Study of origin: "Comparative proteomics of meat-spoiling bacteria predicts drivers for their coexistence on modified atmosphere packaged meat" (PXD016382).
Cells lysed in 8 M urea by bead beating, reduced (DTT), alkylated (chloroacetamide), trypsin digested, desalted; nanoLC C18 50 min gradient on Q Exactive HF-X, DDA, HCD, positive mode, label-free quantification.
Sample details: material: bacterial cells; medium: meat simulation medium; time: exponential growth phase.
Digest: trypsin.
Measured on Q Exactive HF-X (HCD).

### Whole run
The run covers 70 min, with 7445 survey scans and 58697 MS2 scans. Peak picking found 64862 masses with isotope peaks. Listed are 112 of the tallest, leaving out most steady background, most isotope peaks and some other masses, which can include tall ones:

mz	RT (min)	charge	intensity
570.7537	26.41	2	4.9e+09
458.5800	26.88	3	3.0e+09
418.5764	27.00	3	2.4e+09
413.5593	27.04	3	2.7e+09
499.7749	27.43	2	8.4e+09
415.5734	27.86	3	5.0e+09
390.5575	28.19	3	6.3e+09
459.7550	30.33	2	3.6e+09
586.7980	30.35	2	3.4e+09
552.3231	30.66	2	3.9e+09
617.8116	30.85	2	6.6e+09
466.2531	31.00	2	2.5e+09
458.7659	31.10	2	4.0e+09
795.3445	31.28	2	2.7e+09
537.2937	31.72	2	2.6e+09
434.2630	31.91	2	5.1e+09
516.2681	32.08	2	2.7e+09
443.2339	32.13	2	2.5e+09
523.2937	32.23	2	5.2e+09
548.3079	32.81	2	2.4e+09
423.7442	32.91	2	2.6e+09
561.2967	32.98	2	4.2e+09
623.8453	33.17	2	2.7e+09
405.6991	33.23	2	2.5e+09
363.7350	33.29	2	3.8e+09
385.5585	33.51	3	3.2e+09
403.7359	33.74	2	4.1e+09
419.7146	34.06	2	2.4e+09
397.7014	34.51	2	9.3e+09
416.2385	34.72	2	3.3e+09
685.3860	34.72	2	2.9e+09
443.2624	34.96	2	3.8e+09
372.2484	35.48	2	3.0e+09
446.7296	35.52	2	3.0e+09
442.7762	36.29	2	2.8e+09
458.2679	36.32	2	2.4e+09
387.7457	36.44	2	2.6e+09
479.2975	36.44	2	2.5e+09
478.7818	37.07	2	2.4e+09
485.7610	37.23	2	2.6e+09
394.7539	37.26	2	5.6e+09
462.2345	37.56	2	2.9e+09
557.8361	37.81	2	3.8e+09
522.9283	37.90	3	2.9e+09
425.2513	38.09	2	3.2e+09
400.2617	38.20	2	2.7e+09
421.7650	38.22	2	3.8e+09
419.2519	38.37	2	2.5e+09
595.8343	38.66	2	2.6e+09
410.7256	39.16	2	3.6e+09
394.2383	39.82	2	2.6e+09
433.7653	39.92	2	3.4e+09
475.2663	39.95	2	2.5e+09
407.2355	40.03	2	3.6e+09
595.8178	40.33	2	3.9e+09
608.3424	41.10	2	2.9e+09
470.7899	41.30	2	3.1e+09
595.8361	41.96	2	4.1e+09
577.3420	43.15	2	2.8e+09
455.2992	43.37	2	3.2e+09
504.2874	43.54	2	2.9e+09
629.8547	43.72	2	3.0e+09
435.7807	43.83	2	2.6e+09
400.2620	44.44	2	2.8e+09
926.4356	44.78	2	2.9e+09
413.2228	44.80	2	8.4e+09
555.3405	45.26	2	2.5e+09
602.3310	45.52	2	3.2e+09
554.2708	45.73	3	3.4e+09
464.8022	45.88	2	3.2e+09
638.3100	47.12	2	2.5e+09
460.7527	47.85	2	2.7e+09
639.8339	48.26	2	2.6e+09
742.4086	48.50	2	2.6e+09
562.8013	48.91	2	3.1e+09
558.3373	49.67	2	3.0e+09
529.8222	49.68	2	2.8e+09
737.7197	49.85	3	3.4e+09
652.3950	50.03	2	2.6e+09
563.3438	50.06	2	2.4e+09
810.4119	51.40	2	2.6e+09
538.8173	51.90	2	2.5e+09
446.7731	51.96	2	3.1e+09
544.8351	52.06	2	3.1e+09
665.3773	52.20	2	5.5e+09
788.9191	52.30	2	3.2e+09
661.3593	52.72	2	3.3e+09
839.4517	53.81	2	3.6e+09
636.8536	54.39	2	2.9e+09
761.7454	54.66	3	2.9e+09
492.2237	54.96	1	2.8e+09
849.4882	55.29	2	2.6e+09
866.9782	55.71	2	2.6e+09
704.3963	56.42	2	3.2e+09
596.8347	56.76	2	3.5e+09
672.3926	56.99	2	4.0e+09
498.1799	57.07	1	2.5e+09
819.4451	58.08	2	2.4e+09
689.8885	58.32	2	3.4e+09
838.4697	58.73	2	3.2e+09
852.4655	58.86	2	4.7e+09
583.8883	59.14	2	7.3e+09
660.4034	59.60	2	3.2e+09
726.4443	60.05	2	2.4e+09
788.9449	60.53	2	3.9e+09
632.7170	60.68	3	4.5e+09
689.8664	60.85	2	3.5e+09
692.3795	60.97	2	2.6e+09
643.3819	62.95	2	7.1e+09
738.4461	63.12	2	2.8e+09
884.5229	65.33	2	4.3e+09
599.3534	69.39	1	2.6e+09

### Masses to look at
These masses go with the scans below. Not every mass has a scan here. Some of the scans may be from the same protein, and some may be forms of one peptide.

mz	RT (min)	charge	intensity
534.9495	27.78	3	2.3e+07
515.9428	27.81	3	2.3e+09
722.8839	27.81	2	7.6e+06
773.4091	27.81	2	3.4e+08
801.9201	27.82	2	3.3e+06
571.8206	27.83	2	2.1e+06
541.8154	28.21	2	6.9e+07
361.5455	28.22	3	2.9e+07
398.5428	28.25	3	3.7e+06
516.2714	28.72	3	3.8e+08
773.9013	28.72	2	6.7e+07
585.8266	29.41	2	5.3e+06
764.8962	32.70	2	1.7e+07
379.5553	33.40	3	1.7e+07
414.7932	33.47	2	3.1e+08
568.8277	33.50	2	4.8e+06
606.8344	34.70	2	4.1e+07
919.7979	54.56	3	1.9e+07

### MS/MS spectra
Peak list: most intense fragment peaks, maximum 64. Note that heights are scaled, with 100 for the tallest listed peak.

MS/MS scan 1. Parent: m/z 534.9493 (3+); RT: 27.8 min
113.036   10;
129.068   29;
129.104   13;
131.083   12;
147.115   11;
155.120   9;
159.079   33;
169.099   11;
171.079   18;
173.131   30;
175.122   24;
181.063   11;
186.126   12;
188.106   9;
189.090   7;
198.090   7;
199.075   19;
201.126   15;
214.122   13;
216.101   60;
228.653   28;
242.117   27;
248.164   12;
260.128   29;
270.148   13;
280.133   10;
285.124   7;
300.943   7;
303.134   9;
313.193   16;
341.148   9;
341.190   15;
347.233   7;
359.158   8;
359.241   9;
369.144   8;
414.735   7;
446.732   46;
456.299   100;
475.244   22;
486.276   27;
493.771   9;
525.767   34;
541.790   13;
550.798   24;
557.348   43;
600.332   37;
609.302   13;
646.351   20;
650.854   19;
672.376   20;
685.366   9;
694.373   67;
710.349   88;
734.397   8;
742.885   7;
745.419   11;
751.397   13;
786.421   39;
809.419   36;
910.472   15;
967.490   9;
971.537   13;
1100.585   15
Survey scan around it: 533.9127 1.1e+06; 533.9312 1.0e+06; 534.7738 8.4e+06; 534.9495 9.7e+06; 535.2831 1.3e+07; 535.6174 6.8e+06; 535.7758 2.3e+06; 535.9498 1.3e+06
Likeliest peptide: TNSTVEK[Carbamidomethyl]NDTPAIR
Probability correct: 0.90
Protein: Large ribosomal subunit protein uL30 (rpmD, A0A1D2L5G8)
Peak labels:
- 169.099: int(PA)
- 171.079: int(ST-H2O)
- 173.131: int(TV-CO)
- 175.122: y1
- 188.106: a2
- 189.090: int(ST)
- 198.090: b2-H2O
- 199.075: b2-NH3
- 201.126: int(TV)
- 216.101: b2
- 228.653: y4²⁺
- 270.148: int(TPA)
- 285.124: b3-H2O
- 303.134: b3
- 359.241: y3
- 456.299: y4
- 486.276: y8²⁺
- 541.790: y9-H2O²⁺
- 550.798: y9²⁺
- 557.348: y5
- 600.332: y10²⁺
- 650.854: y11²⁺
- 672.376: y6
- 685.366: y12-H2O²⁺
- 694.373: y12²⁺
- 742.885: y13-NH3²⁺
- 751.397: y13²⁺
- 786.421: y7
- 971.537: y8
- 1100.585: y9

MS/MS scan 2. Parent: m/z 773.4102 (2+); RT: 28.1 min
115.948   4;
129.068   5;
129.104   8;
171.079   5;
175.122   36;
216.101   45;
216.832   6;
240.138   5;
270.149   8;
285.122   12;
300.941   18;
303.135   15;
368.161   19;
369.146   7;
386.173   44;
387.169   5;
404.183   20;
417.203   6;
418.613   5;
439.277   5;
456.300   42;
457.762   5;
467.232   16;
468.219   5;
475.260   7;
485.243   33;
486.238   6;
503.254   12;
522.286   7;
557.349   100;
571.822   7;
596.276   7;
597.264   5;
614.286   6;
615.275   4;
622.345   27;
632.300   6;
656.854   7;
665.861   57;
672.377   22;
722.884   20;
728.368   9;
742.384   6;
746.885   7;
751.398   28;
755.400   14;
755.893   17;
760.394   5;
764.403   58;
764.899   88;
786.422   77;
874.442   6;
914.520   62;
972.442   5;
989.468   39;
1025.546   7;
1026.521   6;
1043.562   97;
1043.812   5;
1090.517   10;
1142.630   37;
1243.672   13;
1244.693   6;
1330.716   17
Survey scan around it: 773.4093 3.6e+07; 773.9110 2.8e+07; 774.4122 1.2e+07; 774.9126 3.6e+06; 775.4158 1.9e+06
Compared with scan 1, the neutral mass is about 57.02 Da lighter. Shared peaks include that scan's b2, b3, y1, y4, y5, y6 and y7. Moved by the same mass, divided by the ion's charge: that scan's y8 to 914.520, y8²⁺ to 457.762, y9 to 1043.562, y9²⁺ to 522.286, y10²⁺ to 571.822.
Likeliest peptide: TNSTVEKNDTPAIR
Probability correct: 0.99
Protein: Large ribosomal subunit protein uL30 (rpmD, A0A1D2L5G8)
Peak labels:
- 175.122: y1
- 216.101: b2
- 270.149: int(TPA)
- 285.122: b3-H2O
- 303.135: b3
- 386.173: b4-H2O
- 404.183: b4
- 417.203: int(STVE)
- 439.277: y4-NH3
- 456.300: y4
- 457.762: y8²⁺
- 475.260: a5
- 485.243: b5-H2O
- 503.254: b5
- 522.286: y9²⁺
- 557.349: y5
- 571.822: y10²⁺
- 614.286: b6-H2O
- 615.275: b6-NH3
- 622.345: y11²⁺
- 632.300: b6
- 656.854: y12-H2O²⁺
- 665.861: y12²⁺
- 672.377: y6
- 722.884: y13²⁺
- 742.384: b7-H2O
- 760.394: b7
- 764.403: p-H2O²⁺
- 764.899: p-NH3²⁺
- 786.422: y7
- 874.442: b8
- 914.520: y8
- 972.442: b9-NH3
- 989.468: b9
- 1025.546: y9-H2O
- 1043.562: y9
- 1090.517: b10
- 1142.630: y10
- 1243.672: y11
- 1330.716: y12

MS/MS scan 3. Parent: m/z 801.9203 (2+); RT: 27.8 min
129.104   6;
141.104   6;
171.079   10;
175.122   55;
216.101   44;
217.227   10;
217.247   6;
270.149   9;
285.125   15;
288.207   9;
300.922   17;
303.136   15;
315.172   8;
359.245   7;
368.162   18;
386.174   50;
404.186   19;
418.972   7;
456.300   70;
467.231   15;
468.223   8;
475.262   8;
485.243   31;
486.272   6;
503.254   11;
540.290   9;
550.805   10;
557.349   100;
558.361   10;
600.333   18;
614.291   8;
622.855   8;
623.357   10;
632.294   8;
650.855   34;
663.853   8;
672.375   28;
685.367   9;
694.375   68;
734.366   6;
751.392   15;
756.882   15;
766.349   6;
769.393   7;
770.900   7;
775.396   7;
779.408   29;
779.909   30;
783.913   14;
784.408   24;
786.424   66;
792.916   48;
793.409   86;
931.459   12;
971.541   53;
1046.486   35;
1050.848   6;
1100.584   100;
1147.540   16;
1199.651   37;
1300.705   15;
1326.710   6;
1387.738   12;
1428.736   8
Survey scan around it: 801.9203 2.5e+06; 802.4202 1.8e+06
Same neutral mass as scan 1, in a different charge state and at about the same time. The peaks in common include scan 1's y7, y8, y8²⁺, y9, y10²⁺, y11²⁺, y12²⁺ and y13²⁺.
Likeliest peptide: TNSTVEK[Carbamidomethyl]NDTPAIR
Probability correct: 0.90
Protein: Large ribosomal subunit protein uL30 (rpmD, A0A1D2L5G8)
Peak labels:
- 175.122: y1
- 216.101: b2
- 270.149: int(TPA)
- 285.125: b3-H2O
- 288.207: y2
- 303.136: b3
- 315.172: int(EK[Carbamidomethyl])
- 359.245: y3
- 386.174: b4-H2O
- 404.186: b4
- 456.300: y4
- 475.262: a5
- 485.243: b5-H2O
- 486.272: y8²⁺
- 503.254: b5
- 557.349: y5
- 600.333: y10²⁺
- 614.291: b6-H2O
- 632.294: b6
- 650.855: y11²⁺
- 672.375: y6
- 685.367: y12-H2O²⁺
- 694.375: y12²⁺
- 751.392: y13²⁺
- 769.393: y7-NH3
- 786.424: y7
- 792.916: p-H2O²⁺
- 793.409: p-NH3²⁺
- 931.459: b8
- 971.541: y8
- 1046.486: b9
- 1100.584: y9
- 1147.540: b10
- 1199.651: y10
- 1300.705: y11
- 1387.738: y12

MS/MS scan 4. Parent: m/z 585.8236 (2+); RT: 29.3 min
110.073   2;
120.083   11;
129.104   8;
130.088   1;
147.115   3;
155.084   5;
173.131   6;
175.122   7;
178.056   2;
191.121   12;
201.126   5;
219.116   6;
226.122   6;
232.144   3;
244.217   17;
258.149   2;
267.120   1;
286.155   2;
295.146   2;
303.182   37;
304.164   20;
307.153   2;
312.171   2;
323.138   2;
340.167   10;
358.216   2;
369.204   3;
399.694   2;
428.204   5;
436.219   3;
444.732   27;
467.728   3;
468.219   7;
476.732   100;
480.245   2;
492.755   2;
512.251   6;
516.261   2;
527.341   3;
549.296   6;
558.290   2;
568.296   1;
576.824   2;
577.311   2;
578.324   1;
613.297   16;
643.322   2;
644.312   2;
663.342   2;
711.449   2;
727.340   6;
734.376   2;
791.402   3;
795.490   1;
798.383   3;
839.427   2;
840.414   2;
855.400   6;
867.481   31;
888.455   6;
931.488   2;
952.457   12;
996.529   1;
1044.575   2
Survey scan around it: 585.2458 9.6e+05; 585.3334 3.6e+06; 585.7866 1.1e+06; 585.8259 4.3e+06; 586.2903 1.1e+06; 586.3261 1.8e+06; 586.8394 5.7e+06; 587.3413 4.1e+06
Likeliest peptide: SLIGRPQDQ[Deamidated]R
Probability correct: 0.55
Protein: Large ribosomal subunit protein uL30 (rpmD, A0A1D2L5G8), if the peptide is right
Peak labels:
- 173.131: a2
- 175.122: y1
- 201.126: b2
- 286.155: y2-H2O
- 304.164: y2
- 527.341: b5
- 576.824: p-H2O²⁺
- 577.311: p-NH3²⁺
- 644.312: y5
- 839.427: y7-H2O
- 840.414: y7-NH3
- 867.481: b8
- 996.529: b9

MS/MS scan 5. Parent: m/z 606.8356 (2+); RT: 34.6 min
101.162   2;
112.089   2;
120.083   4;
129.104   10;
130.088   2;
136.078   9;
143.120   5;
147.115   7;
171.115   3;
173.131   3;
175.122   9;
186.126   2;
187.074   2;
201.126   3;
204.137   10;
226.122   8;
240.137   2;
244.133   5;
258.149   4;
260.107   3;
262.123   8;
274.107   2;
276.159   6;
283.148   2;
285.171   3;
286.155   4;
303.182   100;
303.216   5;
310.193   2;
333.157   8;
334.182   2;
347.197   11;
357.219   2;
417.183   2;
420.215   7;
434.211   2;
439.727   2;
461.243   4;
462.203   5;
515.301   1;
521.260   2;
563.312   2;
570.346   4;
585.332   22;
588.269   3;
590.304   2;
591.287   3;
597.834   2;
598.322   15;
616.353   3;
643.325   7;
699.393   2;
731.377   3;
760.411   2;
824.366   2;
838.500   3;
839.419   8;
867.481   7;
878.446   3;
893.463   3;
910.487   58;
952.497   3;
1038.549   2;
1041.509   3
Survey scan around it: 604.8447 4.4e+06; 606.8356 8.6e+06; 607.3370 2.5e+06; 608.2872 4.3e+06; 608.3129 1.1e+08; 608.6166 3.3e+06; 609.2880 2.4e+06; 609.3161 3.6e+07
Likeliest peptide: [Carbamyl]-SLIGRPQDQR
Probability correct: 0.80
Protein: Large ribosomal subunit protein uL30 (rpmD, A0A1D2L5G8), if the peptide is right
Peak labels:
- 112.089: imm R-NH3
- 143.120: int(IG-CO)
- 171.115: int(IG)
- 175.122: y1
- 226.122: b2-H2O
- 244.133: b2
- 285.171: y2-H2O
- 286.155: y2-NH3
- 303.182: y2
- 357.219: b3
- 420.215: y7-NH3²⁺
- 570.346: b5
- 597.834: p-H2O²⁺
- 598.322: p-NH3²⁺
- 643.325: y5
- 839.419: y7-NH3
- 893.463: b8-NH3
- 910.487: b8
- 1038.549: b9

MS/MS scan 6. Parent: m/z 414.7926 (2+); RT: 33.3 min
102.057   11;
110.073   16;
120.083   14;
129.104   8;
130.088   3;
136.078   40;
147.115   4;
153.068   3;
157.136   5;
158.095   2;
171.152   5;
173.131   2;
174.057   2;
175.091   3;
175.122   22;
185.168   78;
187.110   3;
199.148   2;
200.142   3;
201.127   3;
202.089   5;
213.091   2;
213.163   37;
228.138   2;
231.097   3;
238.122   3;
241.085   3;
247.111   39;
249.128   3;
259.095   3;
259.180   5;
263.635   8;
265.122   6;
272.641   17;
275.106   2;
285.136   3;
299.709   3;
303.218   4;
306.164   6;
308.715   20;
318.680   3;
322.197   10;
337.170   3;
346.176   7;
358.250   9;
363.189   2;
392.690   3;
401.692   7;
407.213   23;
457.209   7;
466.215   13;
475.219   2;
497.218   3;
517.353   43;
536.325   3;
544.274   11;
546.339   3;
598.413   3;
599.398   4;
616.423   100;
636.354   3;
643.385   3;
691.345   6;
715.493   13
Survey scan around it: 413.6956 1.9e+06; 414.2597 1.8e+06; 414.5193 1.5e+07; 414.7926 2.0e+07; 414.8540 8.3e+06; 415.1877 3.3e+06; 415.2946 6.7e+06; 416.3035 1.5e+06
Likeliest peptide: LVVTLKR
Probability correct: 0.80
Protein: Large ribosomal subunit protein uL30 (rpmD, A0A1D2L5G8), if the peptide is right
Peak labels:
- 158.095: y1-NH3
- 171.152: int(VV-CO)
- 173.131: int(VT-CO)
- 175.122: y1
- 185.168: a2
- 199.148: int(VV)
- 201.127: int(VT)
- 213.163: b2
- 259.180: y4²⁺
- 299.709: y5-H2O²⁺
- 303.218: y2
- 308.715: y5²⁺
- 358.250: y6²⁺
- 517.353: y4
- 598.413: y5-H2O
- 599.398: y5-NH3
- 616.423: y5
- 715.493: y6

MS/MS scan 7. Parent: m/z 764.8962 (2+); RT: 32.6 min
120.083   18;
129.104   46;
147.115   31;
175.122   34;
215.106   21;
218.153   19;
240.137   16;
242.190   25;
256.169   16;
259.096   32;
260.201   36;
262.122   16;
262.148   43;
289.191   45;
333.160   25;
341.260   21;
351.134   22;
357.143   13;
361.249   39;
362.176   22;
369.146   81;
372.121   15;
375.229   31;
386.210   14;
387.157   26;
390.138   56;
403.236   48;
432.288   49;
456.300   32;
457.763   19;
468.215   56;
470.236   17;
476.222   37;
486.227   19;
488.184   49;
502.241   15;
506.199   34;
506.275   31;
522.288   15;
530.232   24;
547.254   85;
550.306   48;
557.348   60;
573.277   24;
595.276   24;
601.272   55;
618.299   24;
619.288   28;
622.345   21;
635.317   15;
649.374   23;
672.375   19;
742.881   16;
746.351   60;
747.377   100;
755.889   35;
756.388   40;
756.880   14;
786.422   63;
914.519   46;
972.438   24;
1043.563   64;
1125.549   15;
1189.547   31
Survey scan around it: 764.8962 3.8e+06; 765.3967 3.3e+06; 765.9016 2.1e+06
Relative to scan 2, this peptide measures about 17.03 Da lighter. Shared peaks include scan 2's y5, y6, y7, y8, y8²⁺, y9, y9²⁺ and y11²⁺. Moved by the same mass: scan 2's b4 to 387.157, b5 to 486.227, b9 to 972.438.
Likeliest peptide: TN[Ammonia-loss]STVEKNDTPAIR
Probability correct: 0.70
Protein: Large ribosomal subunit protein uL30 (rpmD, A0A1D2L5G8), if the peptide is right
Peak labels:
- 175.122: y1
- 369.146: b4-H2O
- 387.157: b4
- 456.300: y4
- 457.763: y8²⁺
- 468.215: b5-H2O
- 486.227: b5
- 522.288: y9²⁺
- 557.348: y5
- 622.345: y11²⁺
- 672.375: y6
- 755.889: p-H2O²⁺
- 756.388: p-NH3²⁺
- 786.422: y7
- 914.519: y8
- 972.438: b9
- 1043.563: y9

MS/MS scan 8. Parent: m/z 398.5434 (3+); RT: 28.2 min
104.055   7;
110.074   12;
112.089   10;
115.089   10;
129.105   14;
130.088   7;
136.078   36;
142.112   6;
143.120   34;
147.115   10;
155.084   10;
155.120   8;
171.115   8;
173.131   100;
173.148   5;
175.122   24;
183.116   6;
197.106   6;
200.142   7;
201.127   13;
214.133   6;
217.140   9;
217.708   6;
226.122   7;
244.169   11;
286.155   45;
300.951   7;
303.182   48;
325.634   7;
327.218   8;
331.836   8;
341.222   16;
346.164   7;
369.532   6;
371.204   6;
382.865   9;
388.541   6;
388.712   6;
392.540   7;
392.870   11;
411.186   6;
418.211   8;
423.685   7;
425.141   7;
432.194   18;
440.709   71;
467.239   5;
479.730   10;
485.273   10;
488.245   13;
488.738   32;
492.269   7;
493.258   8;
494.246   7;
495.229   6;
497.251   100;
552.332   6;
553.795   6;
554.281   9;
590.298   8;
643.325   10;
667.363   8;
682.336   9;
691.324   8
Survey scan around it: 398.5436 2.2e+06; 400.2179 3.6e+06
Likeliest peptide: no confident match

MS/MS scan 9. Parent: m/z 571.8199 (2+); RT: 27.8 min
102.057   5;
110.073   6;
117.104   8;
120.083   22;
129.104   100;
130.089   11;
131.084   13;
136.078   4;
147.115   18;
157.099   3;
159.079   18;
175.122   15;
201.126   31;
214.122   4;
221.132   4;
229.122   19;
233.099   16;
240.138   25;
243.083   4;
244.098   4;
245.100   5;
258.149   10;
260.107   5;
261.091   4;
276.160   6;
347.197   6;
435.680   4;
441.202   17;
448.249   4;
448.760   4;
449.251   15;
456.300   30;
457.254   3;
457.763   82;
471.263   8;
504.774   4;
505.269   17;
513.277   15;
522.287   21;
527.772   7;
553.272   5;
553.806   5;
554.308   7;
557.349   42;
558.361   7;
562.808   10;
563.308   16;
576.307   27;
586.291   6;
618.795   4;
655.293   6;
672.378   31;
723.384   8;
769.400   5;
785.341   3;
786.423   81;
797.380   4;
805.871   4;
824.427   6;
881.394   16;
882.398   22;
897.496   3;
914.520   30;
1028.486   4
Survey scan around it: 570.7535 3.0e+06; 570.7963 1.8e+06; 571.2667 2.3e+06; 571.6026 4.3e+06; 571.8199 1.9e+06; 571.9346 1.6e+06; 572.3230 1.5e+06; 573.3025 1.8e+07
Relative to scan 2, this peptide measures about 403.18 Da lighter. The two peak together, so the shorter may have broken off the longer in the ion source. Shared peaks include scan 2's y1, y4, y5, y6, y7, y8, y8²⁺ and y9²⁺. Moved by the same mass: scan 2's b6 to 229.122 (b2 here), b8 to 471.263 (b4 here), b9 to 586.291 (b5 here).
Likeliest peptide: VEKNDTPAIR
Probability correct: 0.99
Protein: Large ribosomal subunit protein uL30 (rpmD, A0A1D2L5G8)
Peak labels:
- 102.057: imm E
- 175.122: y1
- 201.126: a2
- 229.122: b2
- 240.138: int(EK-H2O)
- 258.149: int(EK)
- 448.760: y8-H2O²⁺
- 449.251: y8-NH3²⁺
- 456.300: y4
- 457.763: y8²⁺
- 471.263: b4
- 513.277: y9-H2O²⁺
- 522.287: y9²⁺
- 557.349: y5
- 563.308: p-NH3²⁺
- 586.291: b5
- 672.378: y6
- 769.400: y7-NH3
- 786.423: y7
- 897.496: y8-NH3
- 914.520: y8

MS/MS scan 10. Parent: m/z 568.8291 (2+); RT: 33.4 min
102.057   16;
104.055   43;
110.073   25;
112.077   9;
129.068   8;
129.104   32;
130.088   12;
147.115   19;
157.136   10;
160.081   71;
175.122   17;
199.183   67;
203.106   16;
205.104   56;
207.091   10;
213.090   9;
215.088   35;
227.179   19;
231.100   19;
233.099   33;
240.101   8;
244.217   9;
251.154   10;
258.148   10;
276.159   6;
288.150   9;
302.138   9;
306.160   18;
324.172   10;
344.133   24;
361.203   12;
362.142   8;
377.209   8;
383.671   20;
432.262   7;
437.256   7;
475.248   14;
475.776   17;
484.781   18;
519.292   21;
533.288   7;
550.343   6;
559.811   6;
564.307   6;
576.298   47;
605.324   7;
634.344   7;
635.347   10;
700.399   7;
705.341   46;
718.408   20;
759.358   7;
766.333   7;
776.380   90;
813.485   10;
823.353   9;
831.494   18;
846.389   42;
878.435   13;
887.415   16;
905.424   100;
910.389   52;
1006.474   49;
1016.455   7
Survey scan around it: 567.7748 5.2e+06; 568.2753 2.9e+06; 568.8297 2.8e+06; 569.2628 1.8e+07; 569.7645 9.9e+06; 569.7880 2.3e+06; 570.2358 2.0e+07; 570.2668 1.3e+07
Likeliest peptide: VS[Dehydrated]HLIEVTEK
Probability correct: 0.35
Alternatives: VSHLIE[Dehydrated]VTEK (prob. 0.05)
The site of the modification is ambiguous.
Protein: Large ribosomal subunit protein uL30 (rpmD, A0A1D2L5G8), if the peptide is right
Peak labels for the leading candidate:
- 102.057: imm E
- 110.073: imm H
- 129.104: y1-H2O
- 130.088: y1-NH3
- 147.115: y1
- 258.148: y2-H2O
- 276.159: y2
- 288.150: b3-H2O
- 306.160: b3
- 377.209: y3
- 475.776: y8-H2O²⁺
- 484.781: y8²⁺
- 519.292: y9²⁺
- 605.324: y5
- 700.399: y6-H2O
- 718.408: y6
- 813.485: y7-H2O
- 831.494: y7

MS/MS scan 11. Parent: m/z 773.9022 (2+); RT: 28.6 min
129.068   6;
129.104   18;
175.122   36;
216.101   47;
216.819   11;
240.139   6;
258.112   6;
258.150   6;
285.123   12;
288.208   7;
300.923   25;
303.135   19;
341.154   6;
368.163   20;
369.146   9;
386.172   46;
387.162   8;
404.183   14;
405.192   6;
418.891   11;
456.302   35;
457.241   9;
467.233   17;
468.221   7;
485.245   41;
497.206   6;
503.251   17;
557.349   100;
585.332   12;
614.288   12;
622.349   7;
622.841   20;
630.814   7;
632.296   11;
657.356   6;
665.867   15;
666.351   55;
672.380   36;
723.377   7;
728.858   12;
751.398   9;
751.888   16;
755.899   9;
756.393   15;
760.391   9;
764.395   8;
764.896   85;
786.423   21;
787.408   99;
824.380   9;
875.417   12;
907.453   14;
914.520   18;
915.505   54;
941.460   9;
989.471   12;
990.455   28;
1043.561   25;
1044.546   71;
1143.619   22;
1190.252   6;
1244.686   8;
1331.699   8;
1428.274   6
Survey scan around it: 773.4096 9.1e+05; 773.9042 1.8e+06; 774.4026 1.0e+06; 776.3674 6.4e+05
Against scan 2, this peptide measures about 0.98 Da heavier. Recurring here: scan 2's b4, b5, b6, b7, y1, y4, y5 and y6. Shifted by that mass: that scan's b8 to 875.417, b9 to 990.455, y7 to 787.408, y8 to 915.505, y9 to 1044.546.
Likeliest peptide: TNSTVEKN[Deamidated]DTPAIR
Probability correct: 0.99
Protein: Large ribosomal subunit protein uL30 (rpmD, A0A1D2L5G8)
Peak labels:
- 175.122: y1
- 216.101: b2
- 240.139: int(EK-H2O)
- 258.150: int(EK)
- 285.123: b3-H2O
- 288.208: y2
- 303.135: b3
- 386.172: b4-H2O
- 387.162: b4-NH3
- 404.183: b4
- 456.302: y4
- 485.245: b5-H2O
- 503.251: b5
- 557.349: y5
- 614.288: b6-H2O
- 622.841: y11²⁺
- 632.296: b6
- 657.356: y12-H2O²⁺
- 666.351: y12²⁺
- 672.380: y6
- 723.377: y13²⁺
- 760.391: b7
- 764.896: p-H2O²⁺
- 787.408: y7
- 875.417: b8
- 915.505: y8
- 990.455: b9
- 1044.546: y9
- 1143.619: y10
- 1244.686: y11
- 1331.699: y12

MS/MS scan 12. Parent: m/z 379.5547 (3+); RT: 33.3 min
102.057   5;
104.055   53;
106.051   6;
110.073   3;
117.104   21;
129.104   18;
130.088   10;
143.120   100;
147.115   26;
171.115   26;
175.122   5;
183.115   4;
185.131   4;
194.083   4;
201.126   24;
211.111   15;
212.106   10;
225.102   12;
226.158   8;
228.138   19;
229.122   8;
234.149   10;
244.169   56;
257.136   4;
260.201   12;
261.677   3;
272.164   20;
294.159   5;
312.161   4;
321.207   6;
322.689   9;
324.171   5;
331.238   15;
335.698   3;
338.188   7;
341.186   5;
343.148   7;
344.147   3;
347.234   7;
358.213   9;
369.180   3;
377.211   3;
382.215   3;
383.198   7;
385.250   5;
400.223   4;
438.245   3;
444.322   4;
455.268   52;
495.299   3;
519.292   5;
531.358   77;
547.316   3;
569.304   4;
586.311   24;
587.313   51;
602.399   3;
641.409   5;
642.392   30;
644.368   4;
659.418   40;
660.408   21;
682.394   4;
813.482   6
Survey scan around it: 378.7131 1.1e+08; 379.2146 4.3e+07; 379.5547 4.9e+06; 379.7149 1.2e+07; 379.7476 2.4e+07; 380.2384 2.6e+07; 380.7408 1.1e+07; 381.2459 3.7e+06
Likeliest peptide: VSHLIEVT[Dehydrated]EK
Probability correct: 0.20
Alternatives: VSHLIEVTE[Dehydrated]K (prob. 0.10); VSHLIE[Dehydrated]VTEK (prob. 0.10)
The site of the modification is ambiguous.
Protein: Large ribosomal subunit protein uL30 (rpmD, A0A1D2L5G8), if the peptide is right
Peak labels for the leading candidate:
- 102.057: imm E
- 110.073: imm H
- 129.104: y1-H2O
- 130.088: y1-NH3
- 147.115: y1
- 294.159: y5²⁺
- 324.171: b3
- 341.186: y3-H2O
- 519.292: y9²⁺
- 569.304: y5-H2O
- 587.313: y5
- 813.482: y7

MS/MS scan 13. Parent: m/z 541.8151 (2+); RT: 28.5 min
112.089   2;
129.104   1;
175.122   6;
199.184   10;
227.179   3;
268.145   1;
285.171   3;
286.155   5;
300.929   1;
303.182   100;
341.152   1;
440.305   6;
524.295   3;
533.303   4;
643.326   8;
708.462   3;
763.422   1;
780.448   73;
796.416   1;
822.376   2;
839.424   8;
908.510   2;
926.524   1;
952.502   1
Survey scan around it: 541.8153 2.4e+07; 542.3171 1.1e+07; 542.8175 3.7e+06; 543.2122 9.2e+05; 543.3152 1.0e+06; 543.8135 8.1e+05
Likeliest peptide: LIGRPQDQR
Probability correct: 0.98
Protein: Large ribosomal subunit protein uL30 (rpmD, A0A1D2L5G8)
Peak labels:
- 112.089: imm R-NH3
- 175.122: y1
- 199.184: a2
- 227.179: b2
- 285.171: y2-H2O
- 286.155: y2-NH3
- 303.182: y2
- 341.152: int(PQD)
- 440.305: b4
- 533.303: p-NH3²⁺
- 643.326: y5
- 763.422: b7-NH3
- 780.448: b7
- 839.424: y7-NH3
- 908.510: b8
- 952.502: y8-NH3

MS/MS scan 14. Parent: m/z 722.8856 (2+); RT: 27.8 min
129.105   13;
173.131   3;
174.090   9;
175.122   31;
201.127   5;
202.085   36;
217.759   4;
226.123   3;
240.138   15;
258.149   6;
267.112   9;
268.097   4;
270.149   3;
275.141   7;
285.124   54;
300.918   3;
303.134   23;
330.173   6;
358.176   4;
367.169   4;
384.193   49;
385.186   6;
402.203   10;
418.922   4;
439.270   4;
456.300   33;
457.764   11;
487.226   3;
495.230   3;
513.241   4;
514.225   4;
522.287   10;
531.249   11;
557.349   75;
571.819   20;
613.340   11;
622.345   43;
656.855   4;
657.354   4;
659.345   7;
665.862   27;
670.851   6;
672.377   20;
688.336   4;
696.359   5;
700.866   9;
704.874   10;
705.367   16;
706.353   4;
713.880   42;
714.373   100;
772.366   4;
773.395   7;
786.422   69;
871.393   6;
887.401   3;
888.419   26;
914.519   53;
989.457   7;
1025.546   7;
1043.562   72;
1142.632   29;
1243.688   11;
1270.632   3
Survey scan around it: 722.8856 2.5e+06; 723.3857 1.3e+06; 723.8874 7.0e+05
Against scan 2, the neutral mass is about 101.05 Da lighter. The two peak together, so the shorter may have broken off the longer in the ion source. Shared peaks include that scan's y8²⁺, y9, y9²⁺, y10, y10²⁺, y11, y11²⁺ and y12²⁺. Shifted by that mass: scan 2's b3 to 202.085 (b2 here), b4 to 303.134 (b3 here), b5 to 402.203 (b4 here), b6 to 531.249 (b5 here), b7 to 659.345 (b6 here).
Likeliest peptide: NSTVEKNDTPAIR
Probability correct: 0.99
Protein: Large ribosomal subunit protein uL30 (rpmD, A0A1D2L5G8)
Peak labels:
- 173.131: int(TV-CO)
- 174.090: a2
- 175.122: y1
- 201.127: int(TV)
- 202.085: b2
- 240.138: int(EK-H2O)
- 258.149: int(EK)
- 270.149: int(TPA)
- 275.141: a3
- 285.124: b3-H2O
- 303.134: b3
- 330.173: b6²⁺
- 358.176: int(KND)
- 384.193: b4-H2O
- 402.203: b4
- 439.270: y4-NH3
- 456.300: y4
- 457.764: y8²⁺
- 513.241: b5-H2O
- 514.225: b5-NH3
- 522.287: y9²⁺
- 531.249: b5
- 557.349: y5
- 571.819: y10²⁺
- 613.340: y11-H2O²⁺
- 622.345: y11²⁺
- 656.855: y12-H2O²⁺
- 657.354: y12-NH3²⁺
- 659.345: b6
- 665.862: y12²⁺
- 672.377: y6
- 713.880: p-H2O²⁺
- 714.373: p-NH3²⁺
- 773.395: b7
- 786.422: y7
- 871.393: b8-NH3
- 888.419: b8
- 914.519: y8
- 1025.546: y9-H2O
- 1043.562: y9
- 1142.632: y10
- 1243.688: y11

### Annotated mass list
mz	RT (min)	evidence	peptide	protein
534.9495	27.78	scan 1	TNSTVEK[Carbamidomethyl]NDTPAIR	rpmD
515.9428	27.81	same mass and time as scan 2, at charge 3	TNSTVEKNDTPAIR	rpmD
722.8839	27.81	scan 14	NSTVEKNDTPAIR	rpmD
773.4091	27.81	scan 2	TNSTVEKNDTPAIR	rpmD
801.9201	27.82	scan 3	TNSTVEK[Carbamidomethyl]NDTPAIR	rpmD
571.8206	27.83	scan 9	VEKNDTPAIR	rpmD
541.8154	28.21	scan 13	LIGRPQDQR	rpmD
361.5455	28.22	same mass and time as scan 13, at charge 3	LIGRPQDQR	rpmD
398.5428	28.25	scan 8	unknown	-
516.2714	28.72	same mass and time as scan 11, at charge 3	TNSTVEKN[Deamidated]DTPAIR	rpmD
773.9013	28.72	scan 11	TNSTVEKN[Deamidated]DTPAIR	rpmD
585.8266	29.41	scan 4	SLIGRPQDQ[Deamidated]R (uncertain)	rpmD, if the peptide is right
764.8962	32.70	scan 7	TN[Ammonia-loss]STVEKNDTPAIR (uncertain)	rpmD, if the peptide is right
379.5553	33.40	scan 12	VSHLIEVT[Dehydrated]EK (only a guess)	rpmD, if the peptide is right
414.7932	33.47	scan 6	LVVTLKR (uncertain)	rpmD, if the peptide is right
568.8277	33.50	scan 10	VS[Dehydrated]HLIEVTEK (only a guess)	rpmD, if the peptide is right
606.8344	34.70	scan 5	[Carbamyl]-SLIGRPQDQR (uncertain)	rpmD, if the peptide is right
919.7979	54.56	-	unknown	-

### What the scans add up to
- Scans 1, 2, 3, 9, 11, 13 and 14: 4 peptides of Large ribosomal subunit protein uL30 (rpmD, A0A1D2L5G8). These scans cover residues 13-21 and 32-45 of its 60 residues. Scans 4, 5, 6, 7, 10 and 12 may belong here too.